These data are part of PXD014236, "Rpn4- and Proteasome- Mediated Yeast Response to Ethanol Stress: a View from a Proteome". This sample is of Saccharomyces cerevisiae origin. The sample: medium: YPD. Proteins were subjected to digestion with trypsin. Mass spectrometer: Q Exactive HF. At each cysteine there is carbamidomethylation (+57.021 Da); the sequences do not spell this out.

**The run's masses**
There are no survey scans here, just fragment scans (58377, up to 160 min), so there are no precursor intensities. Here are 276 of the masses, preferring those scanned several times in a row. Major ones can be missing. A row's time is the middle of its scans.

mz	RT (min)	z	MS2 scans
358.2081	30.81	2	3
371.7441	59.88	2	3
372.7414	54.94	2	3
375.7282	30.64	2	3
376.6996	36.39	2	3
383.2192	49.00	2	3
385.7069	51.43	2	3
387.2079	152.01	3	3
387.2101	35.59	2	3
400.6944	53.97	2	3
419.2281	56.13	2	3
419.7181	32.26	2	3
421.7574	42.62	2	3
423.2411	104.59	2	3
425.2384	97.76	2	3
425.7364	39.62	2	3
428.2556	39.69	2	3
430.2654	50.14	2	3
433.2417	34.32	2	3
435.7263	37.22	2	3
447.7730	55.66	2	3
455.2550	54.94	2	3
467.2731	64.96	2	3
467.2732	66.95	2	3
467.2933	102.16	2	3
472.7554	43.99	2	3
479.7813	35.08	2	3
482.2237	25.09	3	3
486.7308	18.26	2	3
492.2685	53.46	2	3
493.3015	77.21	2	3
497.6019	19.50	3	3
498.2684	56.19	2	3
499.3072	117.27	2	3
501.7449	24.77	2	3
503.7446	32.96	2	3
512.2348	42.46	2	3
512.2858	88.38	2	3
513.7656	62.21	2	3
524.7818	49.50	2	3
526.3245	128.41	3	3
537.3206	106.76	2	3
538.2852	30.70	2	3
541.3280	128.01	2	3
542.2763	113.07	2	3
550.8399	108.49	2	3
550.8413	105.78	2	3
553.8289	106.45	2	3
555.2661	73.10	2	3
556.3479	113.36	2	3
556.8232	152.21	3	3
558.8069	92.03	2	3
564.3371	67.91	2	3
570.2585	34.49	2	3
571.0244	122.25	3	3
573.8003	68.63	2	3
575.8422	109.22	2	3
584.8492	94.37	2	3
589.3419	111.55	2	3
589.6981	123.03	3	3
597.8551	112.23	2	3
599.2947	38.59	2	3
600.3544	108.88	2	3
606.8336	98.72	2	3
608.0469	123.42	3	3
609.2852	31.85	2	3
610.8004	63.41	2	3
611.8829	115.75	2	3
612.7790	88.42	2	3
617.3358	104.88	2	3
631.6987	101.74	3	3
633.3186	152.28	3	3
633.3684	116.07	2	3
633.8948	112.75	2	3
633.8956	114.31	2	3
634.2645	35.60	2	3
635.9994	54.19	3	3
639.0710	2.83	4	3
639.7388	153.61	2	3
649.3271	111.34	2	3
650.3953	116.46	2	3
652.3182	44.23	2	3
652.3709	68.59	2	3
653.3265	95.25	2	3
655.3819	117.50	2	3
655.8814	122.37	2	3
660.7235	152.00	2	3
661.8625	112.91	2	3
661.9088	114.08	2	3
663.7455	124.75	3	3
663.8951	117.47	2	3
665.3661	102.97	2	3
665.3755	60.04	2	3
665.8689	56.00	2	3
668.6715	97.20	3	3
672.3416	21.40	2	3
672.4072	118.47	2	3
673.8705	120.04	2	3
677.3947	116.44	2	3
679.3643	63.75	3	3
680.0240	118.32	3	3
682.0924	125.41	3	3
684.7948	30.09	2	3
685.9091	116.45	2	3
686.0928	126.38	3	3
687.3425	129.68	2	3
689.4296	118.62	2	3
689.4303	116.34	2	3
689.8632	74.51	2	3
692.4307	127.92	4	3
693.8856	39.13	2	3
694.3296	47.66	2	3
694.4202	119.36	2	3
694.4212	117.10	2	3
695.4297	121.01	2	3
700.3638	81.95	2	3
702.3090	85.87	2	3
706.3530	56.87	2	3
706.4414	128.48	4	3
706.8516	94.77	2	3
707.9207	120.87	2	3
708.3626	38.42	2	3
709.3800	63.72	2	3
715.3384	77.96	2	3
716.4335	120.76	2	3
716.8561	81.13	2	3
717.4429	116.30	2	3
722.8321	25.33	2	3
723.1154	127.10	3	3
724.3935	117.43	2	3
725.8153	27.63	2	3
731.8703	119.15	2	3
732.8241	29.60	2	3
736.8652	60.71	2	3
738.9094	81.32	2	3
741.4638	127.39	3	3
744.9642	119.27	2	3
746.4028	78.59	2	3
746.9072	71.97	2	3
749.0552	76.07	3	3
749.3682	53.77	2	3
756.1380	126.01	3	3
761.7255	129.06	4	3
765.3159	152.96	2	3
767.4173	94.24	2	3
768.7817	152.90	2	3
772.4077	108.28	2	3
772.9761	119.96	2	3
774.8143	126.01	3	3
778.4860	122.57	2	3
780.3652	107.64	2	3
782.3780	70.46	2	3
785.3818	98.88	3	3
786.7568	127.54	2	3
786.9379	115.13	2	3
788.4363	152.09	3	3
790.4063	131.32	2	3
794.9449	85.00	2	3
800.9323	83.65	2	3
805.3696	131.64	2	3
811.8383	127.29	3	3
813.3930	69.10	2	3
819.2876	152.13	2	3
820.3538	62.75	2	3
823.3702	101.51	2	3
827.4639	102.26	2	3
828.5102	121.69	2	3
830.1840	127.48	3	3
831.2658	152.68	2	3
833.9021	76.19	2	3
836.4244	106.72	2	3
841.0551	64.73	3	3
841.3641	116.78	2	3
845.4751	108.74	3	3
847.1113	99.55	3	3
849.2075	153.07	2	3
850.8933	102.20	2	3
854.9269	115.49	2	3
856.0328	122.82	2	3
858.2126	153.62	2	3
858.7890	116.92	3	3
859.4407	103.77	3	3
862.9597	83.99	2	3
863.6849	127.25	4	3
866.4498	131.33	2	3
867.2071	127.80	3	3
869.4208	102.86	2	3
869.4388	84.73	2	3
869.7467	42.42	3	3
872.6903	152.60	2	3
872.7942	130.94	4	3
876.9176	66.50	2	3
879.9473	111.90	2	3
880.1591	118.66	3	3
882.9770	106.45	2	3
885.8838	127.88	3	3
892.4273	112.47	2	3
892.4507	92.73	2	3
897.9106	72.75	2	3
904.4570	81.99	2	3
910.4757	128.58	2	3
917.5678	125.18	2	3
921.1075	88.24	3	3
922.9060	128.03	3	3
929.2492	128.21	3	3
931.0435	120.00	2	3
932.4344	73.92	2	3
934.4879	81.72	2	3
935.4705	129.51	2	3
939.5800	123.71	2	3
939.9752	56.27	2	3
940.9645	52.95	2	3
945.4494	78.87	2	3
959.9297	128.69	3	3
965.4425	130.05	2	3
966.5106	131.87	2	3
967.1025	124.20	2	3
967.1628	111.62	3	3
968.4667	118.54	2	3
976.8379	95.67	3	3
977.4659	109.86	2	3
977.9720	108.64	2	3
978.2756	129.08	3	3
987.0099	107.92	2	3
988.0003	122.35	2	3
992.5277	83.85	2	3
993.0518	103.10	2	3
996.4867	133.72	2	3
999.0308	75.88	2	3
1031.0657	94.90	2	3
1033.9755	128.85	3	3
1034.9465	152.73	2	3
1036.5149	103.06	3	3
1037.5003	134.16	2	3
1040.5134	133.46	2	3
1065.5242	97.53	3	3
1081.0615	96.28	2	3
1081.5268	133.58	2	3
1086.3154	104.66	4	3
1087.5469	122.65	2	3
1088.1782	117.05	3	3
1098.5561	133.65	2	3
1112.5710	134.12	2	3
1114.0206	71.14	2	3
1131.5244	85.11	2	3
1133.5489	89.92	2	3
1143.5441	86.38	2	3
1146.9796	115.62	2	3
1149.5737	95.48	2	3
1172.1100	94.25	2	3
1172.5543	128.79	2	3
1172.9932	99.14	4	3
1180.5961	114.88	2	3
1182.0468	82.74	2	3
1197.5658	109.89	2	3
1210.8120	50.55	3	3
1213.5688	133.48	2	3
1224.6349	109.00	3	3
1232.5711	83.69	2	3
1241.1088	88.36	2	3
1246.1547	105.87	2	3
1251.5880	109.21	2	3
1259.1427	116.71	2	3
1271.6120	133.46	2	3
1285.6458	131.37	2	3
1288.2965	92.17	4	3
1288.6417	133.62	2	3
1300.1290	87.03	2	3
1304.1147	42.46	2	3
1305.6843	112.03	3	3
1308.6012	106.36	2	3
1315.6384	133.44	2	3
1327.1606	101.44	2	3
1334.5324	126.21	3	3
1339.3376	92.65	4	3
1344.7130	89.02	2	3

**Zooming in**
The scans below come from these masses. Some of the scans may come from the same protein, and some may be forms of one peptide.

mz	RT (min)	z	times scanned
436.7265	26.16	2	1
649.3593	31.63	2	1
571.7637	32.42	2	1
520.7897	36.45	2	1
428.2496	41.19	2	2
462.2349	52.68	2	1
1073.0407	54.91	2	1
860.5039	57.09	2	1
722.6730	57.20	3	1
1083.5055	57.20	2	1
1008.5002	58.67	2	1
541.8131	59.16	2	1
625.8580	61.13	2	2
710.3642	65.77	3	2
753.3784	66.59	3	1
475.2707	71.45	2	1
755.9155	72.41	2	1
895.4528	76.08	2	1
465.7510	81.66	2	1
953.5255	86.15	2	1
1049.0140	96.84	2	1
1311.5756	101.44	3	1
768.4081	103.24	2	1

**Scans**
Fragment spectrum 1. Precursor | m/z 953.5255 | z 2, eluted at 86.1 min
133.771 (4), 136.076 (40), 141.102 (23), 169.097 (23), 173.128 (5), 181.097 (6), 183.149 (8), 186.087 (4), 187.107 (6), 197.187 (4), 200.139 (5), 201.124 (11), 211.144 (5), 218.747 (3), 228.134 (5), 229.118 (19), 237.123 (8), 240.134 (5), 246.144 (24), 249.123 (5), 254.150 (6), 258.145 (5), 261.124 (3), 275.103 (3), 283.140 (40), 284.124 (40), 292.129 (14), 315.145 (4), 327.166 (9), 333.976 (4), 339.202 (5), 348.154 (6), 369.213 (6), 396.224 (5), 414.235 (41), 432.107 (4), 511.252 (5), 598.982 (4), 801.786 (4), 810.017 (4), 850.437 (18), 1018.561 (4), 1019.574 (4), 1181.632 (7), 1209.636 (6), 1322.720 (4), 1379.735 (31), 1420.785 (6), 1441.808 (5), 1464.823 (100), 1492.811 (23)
Peak labels: [(246.144, "y2 +NL"), (414.235, "y4 +PA"), (1441.808, "y13"), (850.437, "b7"), (1209.636, "b10 +PVY"), (1322.720, "b11 +L"), (1379.735, "b12 +G"), (1492.811, "b13 +L"), (228.134, "y2-H2O"), (229.118, "y2-NH3"), (396.224, "y4-H2O"), (348.154, "b3-H2O"), (1181.632, "a10"), (1464.823, "a13"), (283.140, "internal PAN"), (339.202, "internal GLPA"), (136.076, "Y immonium")]
Possible peptides: {"TTYVTQRPVYLGLPANL": "90%"}

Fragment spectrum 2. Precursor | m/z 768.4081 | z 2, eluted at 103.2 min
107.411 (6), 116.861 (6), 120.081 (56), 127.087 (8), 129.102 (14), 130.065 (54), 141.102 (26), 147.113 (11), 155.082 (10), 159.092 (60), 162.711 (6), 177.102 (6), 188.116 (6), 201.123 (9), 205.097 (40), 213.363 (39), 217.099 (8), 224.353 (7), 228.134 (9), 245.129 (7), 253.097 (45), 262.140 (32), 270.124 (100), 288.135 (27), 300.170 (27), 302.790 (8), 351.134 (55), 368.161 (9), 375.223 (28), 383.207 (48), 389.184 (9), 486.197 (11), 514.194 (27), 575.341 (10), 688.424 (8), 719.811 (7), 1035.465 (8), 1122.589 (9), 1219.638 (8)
Peak labels: [(147.113, "y1 +K"), (262.140, "y2 +D"), (375.223, "y3 +L"), (575.341, "y5 +SL"), (688.424, "y6 +L"), (205.097, "b2 +FG"), (129.102, "y1-H2O"), (300.170, "b3-H2O"), (177.102, "a2"), (120.081, "F immonium")]
Possible peptides: {"FGLPGDFNLSLLDK": "90%"}

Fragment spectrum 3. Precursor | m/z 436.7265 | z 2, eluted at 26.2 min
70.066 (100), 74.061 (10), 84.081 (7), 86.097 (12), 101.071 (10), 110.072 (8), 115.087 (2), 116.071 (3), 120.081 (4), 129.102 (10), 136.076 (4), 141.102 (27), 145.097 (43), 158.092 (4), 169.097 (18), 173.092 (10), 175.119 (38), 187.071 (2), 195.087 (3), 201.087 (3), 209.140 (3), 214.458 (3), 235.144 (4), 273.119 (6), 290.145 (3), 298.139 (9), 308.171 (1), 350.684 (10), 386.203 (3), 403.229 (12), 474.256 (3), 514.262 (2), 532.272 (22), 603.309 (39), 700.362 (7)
Peak labels: [(175.119, "y1 +R"), (290.145, "y2 +D"), (403.229, "y3 +I"), (532.272, "y4 +E"), (603.309, "y5 +A"), (700.362, "y6 +P"), (350.684, "y6++"), (386.203, "y7++ +A"), (173.092, "b2 +TA"), (158.092, "y1-NH3"), (273.119, "y2-NH3"), (514.262, "y4-H2O"), (74.061, "a1"), (145.097, "a2"), (141.102, "internal AP-CO"), (169.097, "internal AP"), (201.087, "internal AE"), (298.139, "internal PAE"), (70.066, "P immonium"), (86.097, "L/I immonium")]
Possible peptides: {"TAPAEIDR": "99%"}

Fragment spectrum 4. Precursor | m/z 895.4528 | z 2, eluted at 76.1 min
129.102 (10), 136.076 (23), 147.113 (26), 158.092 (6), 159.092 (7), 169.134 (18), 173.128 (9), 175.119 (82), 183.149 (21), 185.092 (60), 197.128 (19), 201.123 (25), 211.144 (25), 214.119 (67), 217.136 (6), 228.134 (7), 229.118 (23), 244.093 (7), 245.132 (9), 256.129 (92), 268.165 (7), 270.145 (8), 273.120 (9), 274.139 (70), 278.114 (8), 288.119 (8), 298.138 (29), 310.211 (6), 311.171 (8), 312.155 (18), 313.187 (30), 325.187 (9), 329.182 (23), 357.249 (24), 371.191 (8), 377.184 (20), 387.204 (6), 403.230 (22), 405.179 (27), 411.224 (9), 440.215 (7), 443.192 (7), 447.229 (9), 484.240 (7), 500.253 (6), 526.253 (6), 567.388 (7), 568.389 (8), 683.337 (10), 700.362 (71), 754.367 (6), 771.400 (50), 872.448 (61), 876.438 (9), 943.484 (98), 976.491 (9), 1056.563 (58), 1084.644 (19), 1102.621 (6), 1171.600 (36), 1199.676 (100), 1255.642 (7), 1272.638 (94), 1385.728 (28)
Relative to scan 3, this peptide measures about 917.45 Da heavier. Shared peaks include that scan's y1, y3 and y6.
Peak labels: [(175.119, "y1 +R"), (403.230, "y3 +ID"), (700.362, "y6 +PAE"), (771.400, "y7 +A"), (872.448, "y8 +T"), (943.484, "y9 +A"), (1056.563, "y10 +I"), (1171.600, "y11 +D"), (1272.638, "y12 +T"), (1385.728, "y13 +I"), (274.139, "b3 +TTA"), (405.179, "b4 +M"), (158.092, "y1-NH3"), (273.120, "y2-NH3"), (683.337, "y6-NH3"), (754.367, "y7-NH3"), (185.092, "b2-H2O"), (256.129, "b3-H2O"), (500.253, "b5-H2O"), (377.184, "a4"), (201.123, "internal DI-CO"), (217.136, "internal MI-CO"), (229.118, "internal DI"), (245.132, "internal MI"), (270.145, "internal TAP"), (298.138, "internal PAE"), (411.224, "internal PAEI"), (526.253, "internal PAEID")]
Possible peptides: {"TTAMITDIATAPAEIDR": "99%"}

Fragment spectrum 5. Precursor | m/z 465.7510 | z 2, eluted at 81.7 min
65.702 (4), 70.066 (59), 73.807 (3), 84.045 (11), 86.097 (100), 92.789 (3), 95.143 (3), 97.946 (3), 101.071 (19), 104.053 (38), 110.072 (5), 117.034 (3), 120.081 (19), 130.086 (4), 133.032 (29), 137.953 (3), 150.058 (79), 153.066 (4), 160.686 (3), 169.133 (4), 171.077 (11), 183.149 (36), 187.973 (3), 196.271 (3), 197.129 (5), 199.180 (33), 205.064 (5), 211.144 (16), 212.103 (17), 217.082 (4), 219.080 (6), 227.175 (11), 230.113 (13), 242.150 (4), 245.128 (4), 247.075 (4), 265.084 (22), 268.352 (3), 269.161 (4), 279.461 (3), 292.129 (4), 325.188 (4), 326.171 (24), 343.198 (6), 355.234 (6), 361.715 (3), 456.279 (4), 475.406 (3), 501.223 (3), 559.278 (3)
Peak labels: [(150.058, "y1 +M"), (265.084, "y2 +D"), (227.175, "b2 +LL"), (355.234, "b3 +Q"), (456.279, "b4 +T"), (247.075, "y2-H2O"), (199.180, "a2"), (183.149, "internal PI-CO"), (211.144, "internal PI"), (212.103, "internal QT-H2O"), (230.113, "internal QT"), (242.150, "internal LQ"), (325.188, "internal LQT-H2O"), (326.171, "internal PID"), (343.198, "internal LQT"), (70.066, "P immonium"), (84.045, "Q-NH3 immonium"), (86.097, "L/I immonium"), (101.071, "Q immonium"), (104.053, "M immonium")]
Possible peptides: {"LLQTPIDM": "95%"}

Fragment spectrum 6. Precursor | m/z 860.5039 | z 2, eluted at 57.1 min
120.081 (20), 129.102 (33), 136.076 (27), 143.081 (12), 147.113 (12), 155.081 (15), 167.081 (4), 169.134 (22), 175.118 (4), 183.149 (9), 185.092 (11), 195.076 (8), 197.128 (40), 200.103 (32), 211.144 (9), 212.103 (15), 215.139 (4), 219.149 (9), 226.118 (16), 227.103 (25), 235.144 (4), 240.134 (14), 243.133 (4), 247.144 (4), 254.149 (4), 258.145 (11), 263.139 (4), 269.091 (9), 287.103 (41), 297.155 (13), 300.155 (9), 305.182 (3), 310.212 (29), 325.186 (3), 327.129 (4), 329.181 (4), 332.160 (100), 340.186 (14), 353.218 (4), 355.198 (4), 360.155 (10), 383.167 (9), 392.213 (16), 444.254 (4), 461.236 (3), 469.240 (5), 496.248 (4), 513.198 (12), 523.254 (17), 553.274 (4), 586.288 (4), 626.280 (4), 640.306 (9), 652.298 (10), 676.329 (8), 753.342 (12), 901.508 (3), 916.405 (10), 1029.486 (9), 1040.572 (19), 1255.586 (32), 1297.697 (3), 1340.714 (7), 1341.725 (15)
Peak labels: [(147.113, "y1 +K"), (461.236, "y4 +DQA"), (1040.572, "y10"), (197.128, "b2 +PV"), (310.212, "b3 +I"), (129.102, "y1-H2O"), (329.181, "y3-NH3"), (169.134, "a2")]
Possible peptides: {"PVILEKPIAANLDQAK": "65%", "something else": "35%"}

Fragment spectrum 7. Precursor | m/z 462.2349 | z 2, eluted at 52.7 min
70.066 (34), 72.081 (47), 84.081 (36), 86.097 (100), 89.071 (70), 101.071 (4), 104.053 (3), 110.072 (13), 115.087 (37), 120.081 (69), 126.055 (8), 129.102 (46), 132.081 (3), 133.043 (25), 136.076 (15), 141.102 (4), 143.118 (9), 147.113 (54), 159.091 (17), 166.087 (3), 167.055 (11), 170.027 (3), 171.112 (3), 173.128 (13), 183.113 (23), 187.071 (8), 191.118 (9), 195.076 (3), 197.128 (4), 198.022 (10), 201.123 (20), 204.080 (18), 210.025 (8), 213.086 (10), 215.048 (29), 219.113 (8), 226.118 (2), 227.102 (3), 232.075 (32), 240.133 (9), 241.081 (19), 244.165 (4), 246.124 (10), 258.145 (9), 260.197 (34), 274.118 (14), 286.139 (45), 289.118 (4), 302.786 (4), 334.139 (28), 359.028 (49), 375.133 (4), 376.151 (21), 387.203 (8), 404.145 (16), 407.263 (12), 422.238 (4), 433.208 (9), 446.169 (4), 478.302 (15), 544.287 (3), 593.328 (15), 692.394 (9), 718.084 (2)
Peak labels: [(147.113, "y1 +K"), (260.197, "y2 +L"), (407.263, "y3 +F"), (478.302, "y4 +A"), (593.328, "y5 +D"), (692.394, "y6 +V"), (232.075, "b2 +AC"), (446.169, "b4 +VD"), (129.102, "y1-H2O"), (204.080, "a2"), (286.139, "internal VDA"), (334.139, "internal DAF"), (375.133, "internal CVD"), (433.208, "internal VDAF"), (72.081, "V immonium"), (84.081, "K-NH3 immonium"), (86.097, "L/I immonium"), (120.081, "F immonium"), (133.043, "C(cam) immonium")]
Possible peptides: {"ACVDAFLK": "99%"}

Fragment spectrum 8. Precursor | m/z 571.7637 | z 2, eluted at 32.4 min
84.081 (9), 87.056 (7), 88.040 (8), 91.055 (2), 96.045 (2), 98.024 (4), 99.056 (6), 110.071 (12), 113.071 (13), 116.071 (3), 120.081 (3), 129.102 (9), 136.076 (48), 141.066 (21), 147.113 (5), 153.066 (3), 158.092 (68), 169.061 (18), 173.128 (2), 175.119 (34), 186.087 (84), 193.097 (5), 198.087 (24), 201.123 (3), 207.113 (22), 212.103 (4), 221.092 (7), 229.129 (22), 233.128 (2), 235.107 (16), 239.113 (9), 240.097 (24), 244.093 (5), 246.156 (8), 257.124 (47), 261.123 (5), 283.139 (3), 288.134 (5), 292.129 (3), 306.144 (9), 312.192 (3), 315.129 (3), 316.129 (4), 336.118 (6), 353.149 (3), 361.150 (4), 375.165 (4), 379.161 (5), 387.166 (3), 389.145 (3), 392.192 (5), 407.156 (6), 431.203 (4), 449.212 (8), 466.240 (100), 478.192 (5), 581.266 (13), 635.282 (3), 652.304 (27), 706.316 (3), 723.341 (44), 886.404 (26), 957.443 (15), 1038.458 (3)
Peak labels: [(175.119, "y1 +R"), (246.156, "y2 +A"), (466.240, "y4 +GY"), (581.266, "y5 +D"), (652.304, "y6 +A"), (723.341, "y7 +A"), (886.404, "y8 +Y"), (957.443, "y9 +A"), (186.087, "b2 +NA"), (257.124, "b3 +A"), (392.192, "y3-NH3"), (449.212, "y4-NH3"), (635.282, "y6-NH3"), (706.316, "y7-NH3"), (169.061, "b2-NH3"), (239.113, "b3-H2O"), (240.097, "b3-NH3"), (87.056, "a1"), (158.092, "a2"), (229.129, "a3"), (193.097, "internal GY-CO"), (207.113, "internal AY-CO"), (221.092, "internal GY"), (235.107, "internal AY"), (244.093, "internal ADG"), (292.129, "internal GYA"), (306.144, "internal AAY"), (315.129, "internal AADG"), (336.118, "internal DGY"), (407.156, "internal ADGY"), (88.040, "D immonium"), (136.076, "Y immonium")]
Possible peptides: {"NAAYAADGYAR": "99%"}

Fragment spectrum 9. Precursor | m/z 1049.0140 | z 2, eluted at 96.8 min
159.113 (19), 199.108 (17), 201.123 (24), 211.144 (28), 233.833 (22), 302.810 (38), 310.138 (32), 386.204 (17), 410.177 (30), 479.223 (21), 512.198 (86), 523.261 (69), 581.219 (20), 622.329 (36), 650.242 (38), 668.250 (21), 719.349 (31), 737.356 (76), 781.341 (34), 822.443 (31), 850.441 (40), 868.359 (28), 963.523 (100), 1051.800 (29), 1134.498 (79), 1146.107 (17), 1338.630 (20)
Peak labels: [(1134.498, "y11"), (410.177, "b4"), (523.261, "b5 +L"), (622.329, "b6 +V"), (737.356, "b7 +D"), (850.441, "b8 +I"), (963.523, "b9 +L"), (719.349, "b7-H2O"), (822.443, "a8"), (201.123, "internal SI"), (211.144, "internal LP"), (310.138, "internal PPD"), (386.204, "internal SNAL"), (512.198, "internal PPDSD")]
Possible peptides: {"HSNALVDILPPDSDSSISVM": "90%"}

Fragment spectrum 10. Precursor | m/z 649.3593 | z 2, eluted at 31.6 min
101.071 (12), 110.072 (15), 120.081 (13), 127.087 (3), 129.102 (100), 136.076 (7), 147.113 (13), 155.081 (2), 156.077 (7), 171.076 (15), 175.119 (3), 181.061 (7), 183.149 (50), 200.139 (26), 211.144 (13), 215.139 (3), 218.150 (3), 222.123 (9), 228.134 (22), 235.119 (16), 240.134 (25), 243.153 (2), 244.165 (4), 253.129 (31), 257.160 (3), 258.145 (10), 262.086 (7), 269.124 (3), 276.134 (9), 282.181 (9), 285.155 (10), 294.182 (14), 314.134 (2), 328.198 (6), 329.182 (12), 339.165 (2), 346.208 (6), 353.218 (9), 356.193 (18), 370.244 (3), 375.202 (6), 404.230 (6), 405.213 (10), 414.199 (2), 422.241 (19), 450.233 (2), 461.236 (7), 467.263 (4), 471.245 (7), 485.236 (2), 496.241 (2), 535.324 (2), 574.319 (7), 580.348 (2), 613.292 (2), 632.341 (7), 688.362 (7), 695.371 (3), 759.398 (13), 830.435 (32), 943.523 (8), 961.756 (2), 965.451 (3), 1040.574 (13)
Peak labels: [(147.113, "y1 +K"), (218.150, "y2 +A"), (346.208, "y3 +Q"), (461.236, "y4 +D"), (574.319, "y5 +L"), (688.362, "y6 +N"), (759.398, "y7 +A"), (830.435, "y8 +A"), (943.523, "y9 +I"), (1040.574, "y10 +P"), (258.145, "b2 +EK"), (129.102, "y1-H2O"), (200.139, "y2-H2O"), (328.198, "y3-H2O"), (329.182, "y3-NH3"), (240.134, "b2-H2O"), (282.181, "internal PIA"), (353.218, "internal PIAA"), (414.199, "internal ANLD"), (467.263, "internal PIAAN"), (580.348, "internal PIAANL"), (101.071, "Q immonium")]
Possible peptides: {"EKPIAANLDQAK": "99%"}

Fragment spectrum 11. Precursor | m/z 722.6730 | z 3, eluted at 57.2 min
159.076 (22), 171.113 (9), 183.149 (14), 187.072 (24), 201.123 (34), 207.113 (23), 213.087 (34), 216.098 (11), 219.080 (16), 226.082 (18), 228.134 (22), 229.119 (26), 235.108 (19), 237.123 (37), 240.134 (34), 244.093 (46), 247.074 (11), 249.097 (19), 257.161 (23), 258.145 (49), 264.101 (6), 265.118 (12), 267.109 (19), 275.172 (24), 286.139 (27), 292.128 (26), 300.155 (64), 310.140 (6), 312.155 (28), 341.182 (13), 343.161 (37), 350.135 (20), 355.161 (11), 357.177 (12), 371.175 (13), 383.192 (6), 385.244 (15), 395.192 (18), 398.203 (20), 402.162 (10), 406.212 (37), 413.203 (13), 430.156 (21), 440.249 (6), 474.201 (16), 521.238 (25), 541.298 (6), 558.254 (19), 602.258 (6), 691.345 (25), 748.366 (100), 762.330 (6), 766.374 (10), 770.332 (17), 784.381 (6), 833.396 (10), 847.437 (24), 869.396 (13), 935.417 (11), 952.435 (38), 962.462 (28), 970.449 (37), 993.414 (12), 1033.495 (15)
Peak labels: [(275.172, "y2 +QK"), (406.212, "y3 +M"), (521.238, "y4 +D"), (691.345, "y6 +GL"), (748.366, "y7 +G"), (847.437, "y8 +V"), (962.462, "y9 +D"), (1033.495, "y10 +A"), (187.072, "b2 +GE"), (430.156, "b4 +NE"), (558.254, "b5 +K"), (770.332, "b7 +PD"), (869.396, "b8 +V"), (970.449, "b9 +T"), (257.161, "y2-H2O"), (258.145, "y2-NH3"), (952.435, "b9-H2O"), (159.076, "a2"), (402.162, "a4"), (228.134, "internal GGL"), (286.139, "internal ADV"), (312.155, "internal PDV"), (341.182, "internal KPD"), (343.161, "internal ADVG"), (350.135, "internal YAD"), (413.203, "internal PDVT"), (440.249, "internal KPDV")]
Possible peptides: {"GENEKPDVTYADVGGLDMQK": "99%"}

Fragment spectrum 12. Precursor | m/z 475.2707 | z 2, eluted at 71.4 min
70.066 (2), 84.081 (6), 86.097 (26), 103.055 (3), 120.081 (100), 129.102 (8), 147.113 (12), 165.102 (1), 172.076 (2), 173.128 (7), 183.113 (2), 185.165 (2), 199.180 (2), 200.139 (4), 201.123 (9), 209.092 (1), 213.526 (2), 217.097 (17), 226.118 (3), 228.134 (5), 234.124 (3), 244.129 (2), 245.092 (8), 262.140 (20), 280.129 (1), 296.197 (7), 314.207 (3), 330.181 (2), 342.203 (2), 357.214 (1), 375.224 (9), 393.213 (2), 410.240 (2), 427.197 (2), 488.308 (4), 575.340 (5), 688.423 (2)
Against scan 2, this peptide measures about 586.27 Da lighter. Recurring here: scan 2's y1, y2, y3, y5 and y6.
Peak labels: [(147.113, "y1 +K"), (262.140, "y2 +D"), (375.224, "y3 +L"), (488.308, "y4 +L"), (575.340, "y5 +S"), (688.423, "y6 +L"), (129.102, "y1-H2O"), (244.129, "y2-H2O"), (357.214, "y3-H2O"), (245.092, "b2-NH3"), (234.124, "a2"), (173.128, "internal LS-CO"), (183.113, "internal LS-H2O"), (200.139, "internal NL-CO"), (201.123, "internal LS"), (228.134, "internal NL"), (296.197, "internal LSL-H2O"), (314.207, "internal LSL"), (342.203, "internal LLD"), (84.081, "K-NH3 immonium"), (86.097, "L/I immonium"), (120.081, "F immonium")]
Possible peptides: {"FNLSLLDK": "99%"}

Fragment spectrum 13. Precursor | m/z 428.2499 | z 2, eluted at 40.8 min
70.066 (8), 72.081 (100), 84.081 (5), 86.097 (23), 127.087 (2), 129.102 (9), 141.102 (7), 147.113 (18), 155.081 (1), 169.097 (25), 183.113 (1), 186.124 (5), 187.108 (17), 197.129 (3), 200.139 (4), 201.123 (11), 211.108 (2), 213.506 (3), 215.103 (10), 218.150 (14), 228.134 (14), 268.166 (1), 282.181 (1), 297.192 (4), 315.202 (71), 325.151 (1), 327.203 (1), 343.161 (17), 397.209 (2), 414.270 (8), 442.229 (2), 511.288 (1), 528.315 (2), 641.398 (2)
Peak labels: [(147.113, "y1 +K"), (218.150, "y2 +A"), (315.202, "y3 +P"), (414.270, "y4 +V"), (528.315, "y5 +N"), (641.398, "y6 +L"), (215.103, "b2 +VD"), (442.229, "b4 +LN"), (129.102, "y1-H2O"), (200.139, "y2-H2O"), (201.123, "y2-NH3"), (297.192, "y3-H2O"), (511.288, "y5-NH3"), (187.108, "a2"), (141.102, "internal PA-CO"), (169.097, "internal PA"), (197.129, "internal VP"), (228.134, "internal LN"), (268.166, "internal VPA"), (327.203, "internal LNV"), (343.161, "internal DLN"), (70.066, "P immonium"), (72.081, "V immonium"), (84.081, "K-NH3 immonium"), (86.097, "L/I immonium")]
Possible peptides: {"VDLNVPAK": "99%"}

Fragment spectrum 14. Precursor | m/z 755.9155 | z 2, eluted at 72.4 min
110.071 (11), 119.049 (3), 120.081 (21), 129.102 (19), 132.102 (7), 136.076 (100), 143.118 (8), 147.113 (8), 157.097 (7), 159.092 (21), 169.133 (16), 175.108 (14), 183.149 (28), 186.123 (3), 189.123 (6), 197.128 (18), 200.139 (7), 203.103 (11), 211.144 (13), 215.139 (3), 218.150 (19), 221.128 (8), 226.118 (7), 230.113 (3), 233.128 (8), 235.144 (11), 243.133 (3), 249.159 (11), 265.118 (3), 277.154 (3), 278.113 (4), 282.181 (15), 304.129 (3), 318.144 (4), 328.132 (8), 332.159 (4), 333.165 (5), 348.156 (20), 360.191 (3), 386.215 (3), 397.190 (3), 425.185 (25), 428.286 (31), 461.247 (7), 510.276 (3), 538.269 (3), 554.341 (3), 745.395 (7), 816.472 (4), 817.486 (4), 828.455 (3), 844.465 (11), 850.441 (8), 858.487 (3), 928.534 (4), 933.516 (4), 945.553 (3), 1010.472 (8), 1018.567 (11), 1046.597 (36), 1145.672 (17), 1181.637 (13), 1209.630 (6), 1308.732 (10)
Compared with scan 1, the neutral mass is about 395.22 Da lighter. The peaks in common include scan 1's b7 and b10. Moved by the same mass: that scan's y13 to 1046.597 (y9 here).
Peak labels: [(132.102, "y1 +L"), (189.123, "y2 +G"), (817.486, "y7"), (945.553, "y8 +Q"), (1046.597, "y9 +T"), (1145.672, "y10 +V"), (1308.732, "y11 +Y"), (203.103, "b2 +TT"), (850.441, "b7"), (1209.630, "b10 +PVY"), (928.534, "y8-NH3"), (348.156, "b3-H2O"), (175.108, "a2"), (1181.637, "a10"), (360.191, "internal PVY"), (386.215, "internal TQR"), (136.076, "Y immonium")]
Possible peptides: {"TTYVTQRPVYLGL": "99%"}

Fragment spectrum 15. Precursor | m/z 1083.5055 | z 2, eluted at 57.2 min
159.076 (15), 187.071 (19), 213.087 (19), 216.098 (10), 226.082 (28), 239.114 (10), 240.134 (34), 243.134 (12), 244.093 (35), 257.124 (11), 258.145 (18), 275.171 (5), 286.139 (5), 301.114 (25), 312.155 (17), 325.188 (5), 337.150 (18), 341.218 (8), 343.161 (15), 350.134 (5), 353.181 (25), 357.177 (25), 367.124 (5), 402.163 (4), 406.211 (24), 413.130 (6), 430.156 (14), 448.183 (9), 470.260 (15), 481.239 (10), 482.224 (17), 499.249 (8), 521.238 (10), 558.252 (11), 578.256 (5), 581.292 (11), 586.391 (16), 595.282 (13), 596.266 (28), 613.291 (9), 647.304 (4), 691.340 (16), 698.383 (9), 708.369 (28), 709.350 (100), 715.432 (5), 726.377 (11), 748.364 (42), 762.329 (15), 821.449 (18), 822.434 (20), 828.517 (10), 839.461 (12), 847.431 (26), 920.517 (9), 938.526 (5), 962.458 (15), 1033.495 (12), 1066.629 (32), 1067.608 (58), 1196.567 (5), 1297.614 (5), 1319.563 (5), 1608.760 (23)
Same neutral mass as scan 11, in a different charge state and at about the same time. Recurring here: that scan's y2, y3, y4, y6, y7, y8, y9 and y10.
Peak labels: [(275.171, "y2 +QK"), (406.211, "y3 +M"), (521.238, "y4 +D"), (691.340, "y6 +GL"), (748.364, "y7 +G"), (847.431, "y8 +V"), (962.458, "y9 +D"), (1033.495, "y10 +A"), (1196.567, "y11 +Y"), (1297.614, "y12 +T"), (1608.760, "y15 +PDV"), (187.071, "b2 +GE"), (301.114, "b3 +N"), (430.156, "b4 +E"), (558.252, "b5 +K"), (1319.563, "b12"), (258.145, "y2-NH3"), (413.130, "b4-NH3"), (159.076, "a2"), (402.163, "a4"), (286.139, "internal ADV"), (312.155, "internal PDV"), (343.161, "internal ADVG"), (350.134, "internal YAD"), (647.304, "internal PDVTYA")]
Possible peptides: {"GENEKPDVTYADVGGLDMQK": "99%"}

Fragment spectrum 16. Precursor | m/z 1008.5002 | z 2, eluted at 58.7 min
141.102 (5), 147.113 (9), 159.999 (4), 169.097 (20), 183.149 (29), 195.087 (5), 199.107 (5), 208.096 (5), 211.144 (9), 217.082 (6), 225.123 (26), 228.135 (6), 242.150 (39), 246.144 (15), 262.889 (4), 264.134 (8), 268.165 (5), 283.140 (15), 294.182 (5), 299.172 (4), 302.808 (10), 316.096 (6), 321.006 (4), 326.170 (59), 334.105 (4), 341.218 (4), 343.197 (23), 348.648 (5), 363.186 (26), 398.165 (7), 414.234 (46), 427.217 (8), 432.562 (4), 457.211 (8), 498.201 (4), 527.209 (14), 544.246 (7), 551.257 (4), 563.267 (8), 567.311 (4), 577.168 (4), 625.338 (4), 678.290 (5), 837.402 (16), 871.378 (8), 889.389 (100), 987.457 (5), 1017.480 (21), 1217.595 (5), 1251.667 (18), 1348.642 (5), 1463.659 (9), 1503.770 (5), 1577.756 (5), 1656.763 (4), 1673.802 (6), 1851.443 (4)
Peak labels: [(147.113, "y1 +K"), (363.186, "y3 +SE"), (563.267, "y5 +AE"), (678.290, "y6 +D"), (889.389, "y8 +PN"), (1017.480, "y9 +K"), (1217.595, "y11 +SL"), (1348.642, "y12 +M"), (1463.659, "y13 +D"), (1673.802, "y15 +PI"), (837.402, "y15++"), (242.150, "b2 +LQ"), (343.197, "b3 +T"), (871.378, "y8-H2O"), (1656.763, "y15-NH3"), (225.123, "b2-NH3"), (326.170, "b3-NH3"), (183.149, "internal PI-CO"), (199.107, "internal TP"), (211.144, "internal PI"), (217.082, "internal ES"), (316.096, "internal DMS-H2O"), (334.105, "internal DMS"), (398.165, "internal PNDA"), (427.217, "internal TPID"), (457.211, "internal PIDM"), (527.209, "internal PNDAE"), (544.246, "internal PIDMS")]
Possible peptides: {"LQTPIDMSLKPNDAESEK": "99%"}

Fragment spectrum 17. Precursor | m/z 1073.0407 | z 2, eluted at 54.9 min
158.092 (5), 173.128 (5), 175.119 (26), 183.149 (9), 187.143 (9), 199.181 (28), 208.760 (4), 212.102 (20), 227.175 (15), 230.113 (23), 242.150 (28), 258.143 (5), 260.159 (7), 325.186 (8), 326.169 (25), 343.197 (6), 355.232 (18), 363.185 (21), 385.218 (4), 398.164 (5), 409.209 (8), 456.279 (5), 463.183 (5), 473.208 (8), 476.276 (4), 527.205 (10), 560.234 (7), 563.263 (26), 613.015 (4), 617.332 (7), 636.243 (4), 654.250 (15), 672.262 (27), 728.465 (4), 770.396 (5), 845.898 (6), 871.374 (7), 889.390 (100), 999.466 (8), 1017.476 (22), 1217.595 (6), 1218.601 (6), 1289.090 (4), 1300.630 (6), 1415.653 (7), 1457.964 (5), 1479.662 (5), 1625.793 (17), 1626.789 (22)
Relative to scan 16, the neutral mass is about 129.08 Da heavier. Shared peaks include scan 16's y3, y5, y8, y9 and y11.
Peak labels: [(363.185, "y3 +SEK"), (563.263, "y5 +AE"), (889.390, "y8 +PND"), (1017.476, "y9 +K"), (1217.595, "y11 +SL"), (1479.662, "y13 +DM[+15.9949]"), (227.175, "b2 +LL"), (355.232, "b3 +Q"), (456.279, "b4 +T"), (258.143, "y2-H2O"), (871.374, "y8-H2O"), (999.466, "y9-H2O"), (1300.630, "y12-CH4SO"), (1415.653, "y13-CH4SO"), (1625.793, "y15-CH4SO"), (199.181, "a2"), (212.102, "internal PN"), (230.113, "internal QT"), (242.150, "internal LQ"), (325.186, "internal LQT-H2O"), (326.169, "internal PID"), (343.197, "internal LQT"), (398.164, "internal PNDA"), (463.183, "internal IDM[+15.9949]S"), (473.208, "internal PIDM[+15.9949]"), (527.205, "internal PNDAE"), (560.234, "internal PIDM[+15.9949]S"), (1218.601, "y11 iso1"), (1626.789, "y15-CH4SO iso1")]
Possible peptides: {"LLQTPIDM[+15.9949]SLKPNDAESEK": "99%"}

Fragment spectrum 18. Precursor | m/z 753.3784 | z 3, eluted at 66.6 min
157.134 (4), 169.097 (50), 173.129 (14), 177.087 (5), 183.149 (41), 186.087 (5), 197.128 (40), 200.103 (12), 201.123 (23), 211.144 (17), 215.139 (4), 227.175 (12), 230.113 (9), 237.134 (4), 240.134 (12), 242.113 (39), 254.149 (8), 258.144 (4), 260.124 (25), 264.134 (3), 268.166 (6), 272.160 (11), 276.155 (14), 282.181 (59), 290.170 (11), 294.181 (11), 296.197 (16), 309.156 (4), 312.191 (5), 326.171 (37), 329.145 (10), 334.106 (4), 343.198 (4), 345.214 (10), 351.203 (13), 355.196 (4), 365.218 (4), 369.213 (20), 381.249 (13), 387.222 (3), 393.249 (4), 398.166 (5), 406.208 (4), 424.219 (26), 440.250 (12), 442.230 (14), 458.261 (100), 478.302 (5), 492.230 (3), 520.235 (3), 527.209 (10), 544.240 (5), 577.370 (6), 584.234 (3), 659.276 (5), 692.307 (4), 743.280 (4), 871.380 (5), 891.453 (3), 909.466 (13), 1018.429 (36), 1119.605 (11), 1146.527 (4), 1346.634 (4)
Peak labels: [(276.155, "y2 +KE"), (492.230, "y4 +SE"), (692.307, "y6 +AE"), (1018.429, "y9 +PND"), (1146.527, "y10 +K"), (1346.634, "y12 +SL"), (227.175, "b2 +LL"), (258.144, "y2-H2O")]
Possible peptides: {"LLQTPIDMSLKPNDAESEKE": "90%"}

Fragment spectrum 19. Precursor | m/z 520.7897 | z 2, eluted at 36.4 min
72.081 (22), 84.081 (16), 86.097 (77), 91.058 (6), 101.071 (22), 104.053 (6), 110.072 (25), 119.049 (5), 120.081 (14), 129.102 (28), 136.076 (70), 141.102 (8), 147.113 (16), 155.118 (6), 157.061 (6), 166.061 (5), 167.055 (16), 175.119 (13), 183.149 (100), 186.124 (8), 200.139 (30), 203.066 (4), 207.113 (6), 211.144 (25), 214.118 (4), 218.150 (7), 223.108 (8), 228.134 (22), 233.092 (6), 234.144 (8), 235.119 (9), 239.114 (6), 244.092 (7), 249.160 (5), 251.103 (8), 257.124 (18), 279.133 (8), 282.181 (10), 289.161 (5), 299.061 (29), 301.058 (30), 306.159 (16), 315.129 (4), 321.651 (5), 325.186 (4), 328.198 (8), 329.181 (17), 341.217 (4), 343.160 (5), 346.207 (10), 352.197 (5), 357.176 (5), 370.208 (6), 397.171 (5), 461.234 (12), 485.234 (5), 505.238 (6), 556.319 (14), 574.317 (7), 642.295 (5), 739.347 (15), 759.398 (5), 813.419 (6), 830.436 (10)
Compared with scan 10, the neutral mass is about 257.14 Da lighter. The peaks in common include that scan's y1, y2, y3, y4, y5, y7 and y8.
Peak labels: [(147.113, "y1 +K"), (218.150, "y2 +A"), (346.207, "y3 +Q"), (461.234, "y4 +D"), (574.317, "y5 +L"), (759.398, "y7 +AN"), (830.436, "y8 +A"), (211.144, "b2 +PI"), (282.181, "b3 +A"), (129.102, "y1-H2O"), (200.139, "y2-H2O"), (328.198, "y3-H2O"), (329.181, "y3-NH3"), (183.149, "a2"), (257.124, "internal AAN"), (315.129, "internal DQA"), (343.160, "internal NLD"), (357.176, "internal LDQ"), (370.208, "internal IAAN"), (84.081, "K-NH3 immonium"), (86.097, "L/I immonium"), (101.071, "Q immonium")]
Possible peptides: {"PIAANLDQAK": "99%"}

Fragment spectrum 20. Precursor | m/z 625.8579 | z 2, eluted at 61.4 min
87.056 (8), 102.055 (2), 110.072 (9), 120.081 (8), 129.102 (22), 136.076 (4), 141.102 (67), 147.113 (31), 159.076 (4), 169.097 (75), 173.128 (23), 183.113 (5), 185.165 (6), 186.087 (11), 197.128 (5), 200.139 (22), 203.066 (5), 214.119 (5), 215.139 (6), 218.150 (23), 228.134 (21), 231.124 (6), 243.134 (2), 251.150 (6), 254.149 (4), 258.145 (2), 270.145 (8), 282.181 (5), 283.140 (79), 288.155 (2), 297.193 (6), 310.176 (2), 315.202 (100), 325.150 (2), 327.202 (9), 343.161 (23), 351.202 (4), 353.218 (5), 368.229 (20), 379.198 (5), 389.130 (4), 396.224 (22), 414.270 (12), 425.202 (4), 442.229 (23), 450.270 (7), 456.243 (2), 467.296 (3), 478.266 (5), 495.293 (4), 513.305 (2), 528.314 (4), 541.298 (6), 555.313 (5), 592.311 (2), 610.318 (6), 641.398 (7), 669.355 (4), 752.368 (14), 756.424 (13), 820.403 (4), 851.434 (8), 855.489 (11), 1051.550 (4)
Relative to scan 13, the neutral mass is about 395.22 Da heavier. Recurring here: scan 13's y1, y2, y3, y4, y5 and y6. Moved by the same mass: scan 13's b2 to 610.318 (b6 here).
Peak labels: [(147.113, "y1 +K"), (218.150, "y2 +A"), (315.202, "y3 +P"), (414.270, "y4 +V"), (528.314, "y5 +N"), (641.398, "y6 +L"), (756.424, "y7 +D"), (855.489, "y8 +V"), (169.097, "b2 +PA"), (283.140, "b3 +N"), (396.224, "b4 +L"), (495.293, "b5 +V"), (610.318, "b6 +D"), (129.102, "y1-H2O"), (200.139, "y2-H2O"), (297.193, "y3-H2O"), (379.198, "b4-NH3"), (478.266, "b5-NH3"), (592.311, "b6-H2O"), (141.102, "a2"), (368.229, "a4"), (467.296, "a5"), (186.087, "internal AN"), (197.128, "internal VP"), (214.119, "internal NV"), (228.134, "internal NL"), (327.202, "internal NLV"), (343.161, "internal DLN"), (442.229, "internal NLVD"), (87.056, "N immonium")]
Possible peptides: {"PANLVDLNVPAK": "99%"}

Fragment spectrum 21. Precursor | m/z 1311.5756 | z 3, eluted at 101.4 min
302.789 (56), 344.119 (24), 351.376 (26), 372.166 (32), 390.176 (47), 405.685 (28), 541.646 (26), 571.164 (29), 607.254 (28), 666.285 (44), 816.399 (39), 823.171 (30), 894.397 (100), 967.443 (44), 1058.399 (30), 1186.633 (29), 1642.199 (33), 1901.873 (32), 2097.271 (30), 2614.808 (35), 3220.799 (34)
Peak labels: nothing assigned
Possible peptides: unidentified

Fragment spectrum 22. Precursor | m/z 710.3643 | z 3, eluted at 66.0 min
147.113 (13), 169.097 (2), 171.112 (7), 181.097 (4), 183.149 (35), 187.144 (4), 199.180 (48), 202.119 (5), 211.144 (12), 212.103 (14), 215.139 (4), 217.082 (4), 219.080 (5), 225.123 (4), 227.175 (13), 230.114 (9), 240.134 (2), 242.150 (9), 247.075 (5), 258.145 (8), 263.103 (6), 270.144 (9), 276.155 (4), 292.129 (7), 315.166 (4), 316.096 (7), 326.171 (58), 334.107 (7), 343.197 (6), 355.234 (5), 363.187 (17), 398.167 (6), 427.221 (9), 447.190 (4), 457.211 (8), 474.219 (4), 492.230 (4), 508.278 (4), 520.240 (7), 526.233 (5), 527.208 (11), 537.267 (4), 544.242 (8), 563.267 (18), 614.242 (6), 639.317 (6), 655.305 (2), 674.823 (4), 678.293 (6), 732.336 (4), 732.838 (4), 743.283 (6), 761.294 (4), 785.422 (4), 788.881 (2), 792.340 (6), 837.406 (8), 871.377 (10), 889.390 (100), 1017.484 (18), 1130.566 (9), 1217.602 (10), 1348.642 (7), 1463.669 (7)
Compared with scan 17, this peptide measures about 16.00 Da lighter. The peaks in common include scan 17's b2, b3, y3, y5, y8, y9 and y11. Moved by the same mass: scan 17's y13 to 1463.669.
Peak labels: [(147.113, "y1 +K"), (276.155, "y2 +E"), (363.187, "y3 +S"), (492.230, "y4 +E"), (563.267, "y5 +A"), (678.293, "y6 +D"), (792.340, "y7 +N"), (889.390, "y8 +P"), (1017.484, "y9 +K"), (1130.566, "y10 +L"), (1217.602, "y11 +S"), (1348.642, "y12 +M"), (674.823, "y12++"), (1463.669, "y13 +D"), (732.336, "y13++"), (788.881, "y14++ +I"), (837.406, "y15++ +P"), (227.175, "b2 +LL"), (355.234, "b3 +Q"), (258.145, "y2-H2O"), (474.219, "y4-H2O"), (871.377, "y8-H2O"), (199.180, "a2"), (183.149, "internal PI-CO"), (202.119, "internal QT-CO"), (211.144, "internal PI"), (212.103, "internal PN"), (217.082, "internal ES"), (219.080, "internal MS"), (230.114, "internal QT"), (242.150, "internal LQ"), (247.075, "internal DM"), (316.096, "internal DMS-H2O"), (326.171, "internal PID"), (334.107, "internal DMS"), (343.197, "internal LQT"), (398.167, "internal PNDA"), (427.221, "internal TPID"), (447.190, "internal IDMS"), (457.211, "internal PIDM"), (527.208, "internal PNDAE"), (544.242, "internal PIDMS"), (614.242, "internal PNDAES"), (732.838, "y13++ iso1")]
Possible peptides: {"LLQTPIDMSLKPNDAESEK": "99%"}

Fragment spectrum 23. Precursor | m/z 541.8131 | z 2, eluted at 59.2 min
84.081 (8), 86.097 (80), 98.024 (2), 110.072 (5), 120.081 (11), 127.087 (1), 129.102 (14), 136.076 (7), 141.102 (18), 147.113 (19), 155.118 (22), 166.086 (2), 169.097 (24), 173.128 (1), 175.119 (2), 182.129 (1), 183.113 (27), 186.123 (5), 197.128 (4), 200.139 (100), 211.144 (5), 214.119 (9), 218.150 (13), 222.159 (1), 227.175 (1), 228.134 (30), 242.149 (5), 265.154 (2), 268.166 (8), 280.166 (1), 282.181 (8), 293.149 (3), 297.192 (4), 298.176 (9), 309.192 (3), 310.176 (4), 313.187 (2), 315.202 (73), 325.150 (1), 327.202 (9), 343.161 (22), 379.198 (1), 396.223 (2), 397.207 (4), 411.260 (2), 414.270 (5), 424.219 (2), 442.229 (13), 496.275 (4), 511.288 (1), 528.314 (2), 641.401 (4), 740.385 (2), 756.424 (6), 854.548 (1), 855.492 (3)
Against scan 20, the neutral mass is about 168.09 Da lighter. The peaks in common include scan 20's y1, y2, y3, y4, y5, y6, y7 and y8. Moved by the same mass: that scan's b4 to 228.134 (b2 here), b5 to 327.202 (b3 here), b6 to 442.229 (b4 here).
Peak labels: [(147.113, "y1 +K"), (218.150, "y2 +A"), (315.202, "y3 +P"), (414.270, "y4 +V"), (528.314, "y5 +N"), (641.401, "y6 +L"), (756.424, "y7 +D"), (855.492, "y8 +V"), (228.134, "b2 +NL"), (327.202, "b3 +V"), (442.229, "b4 +D"), (129.102, "y1-H2O"), (297.192, "y3-H2O"), (298.176, "y3-NH3"), (511.288, "y5-NH3"), (309.192, "b3-H2O"), (310.176, "b3-NH3"), (424.219, "b4-H2O"), (200.139, "a2"), (141.102, "internal PA-CO"), (169.097, "internal PA"), (186.123, "internal NV-CO"), (197.128, "internal VP"), (214.119, "internal NV"), (268.166, "internal VPA"), (343.161, "internal DLN"), (84.081, "K-NH3 immonium"), (86.097, "L/I immonium")]
Possible peptides: {"NLVDLNVPAK": "99%"}

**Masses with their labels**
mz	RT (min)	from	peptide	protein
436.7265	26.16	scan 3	TAPAEIDR	PDC1
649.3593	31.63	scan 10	EKPIAANLDQAK	YMR315W
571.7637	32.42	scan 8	NAAYAADGYAR	PDC1 (or a close relative)
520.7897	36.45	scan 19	PIAANLDQAK	YMR315W
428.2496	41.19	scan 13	VDLNVPAK	PDC1 (or a close relative)
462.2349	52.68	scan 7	ACVDAFLK	YMR315W
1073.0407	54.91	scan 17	LLQTPIDM[+15.9949]SLKPNDAESEK	PDC1
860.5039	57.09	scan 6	PVILEKPIAANLDQAK (uncertain)	YMR315W, if the peptide is right
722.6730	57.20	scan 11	GENEKPDVTYADVGGLDMQK	RPT3
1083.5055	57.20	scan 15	GENEKPDVTYADVGGLDMQK	RPT3
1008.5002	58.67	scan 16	LQTPIDMSLKPNDAESEK	PDC1
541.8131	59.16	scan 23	NLVDLNVPAK	PDC1 (or a close relative)
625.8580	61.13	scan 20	PANLVDLNVPAK	PDC1 (or a close relative)
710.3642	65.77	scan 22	LLQTPIDMSLKPNDAESEK	PDC1
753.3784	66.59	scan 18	LLQTPIDMSLKPNDAESEKE	PDC1
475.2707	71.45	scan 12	FNLSLLDK	PDC1 (or a close relative)
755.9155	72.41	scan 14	TTYVTQRPVYLGL	PDC1
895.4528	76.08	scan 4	TTAMITDIATAPAEIDR	PDC1
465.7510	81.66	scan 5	LLQTPIDM	PDC1
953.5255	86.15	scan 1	TTYVTQRPVYLGLPANL	PDC1
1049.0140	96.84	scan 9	HSNALVDILPPDSDSSISVM	RPT3
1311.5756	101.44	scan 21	unassigned	-
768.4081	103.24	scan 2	FGLPGDFNLSLLDK	PDC1 (or a close relative)

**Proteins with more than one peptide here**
- Scans 1, 2, 3, 4, 5, 8, 12, 13, 14, 16, 17, 18, 20, 22 and 23: 14 peptides of Pyruvate decarboxylase isozyme 1 (PDC1, P06169). These scans cover residues 23-36, 53-63, 135-151 and 155-199 of its 563 residues. 6 of the peptides could also come from a close relative.
- Scans 7, 10 and 19: 3 peptides of Uncharacterized protein YMR315W (YMR315W, Q04869). These scans cover residues 99-110 and 328-335 of its 349 residues. Scan 6 may belong here too.
- Scans 9, 11 and 15: 2 peptides of 26S proteasome regulatory subunit 6B homolog (RPT3, P33298). These scans cover residues 142-181 of its 428 residues.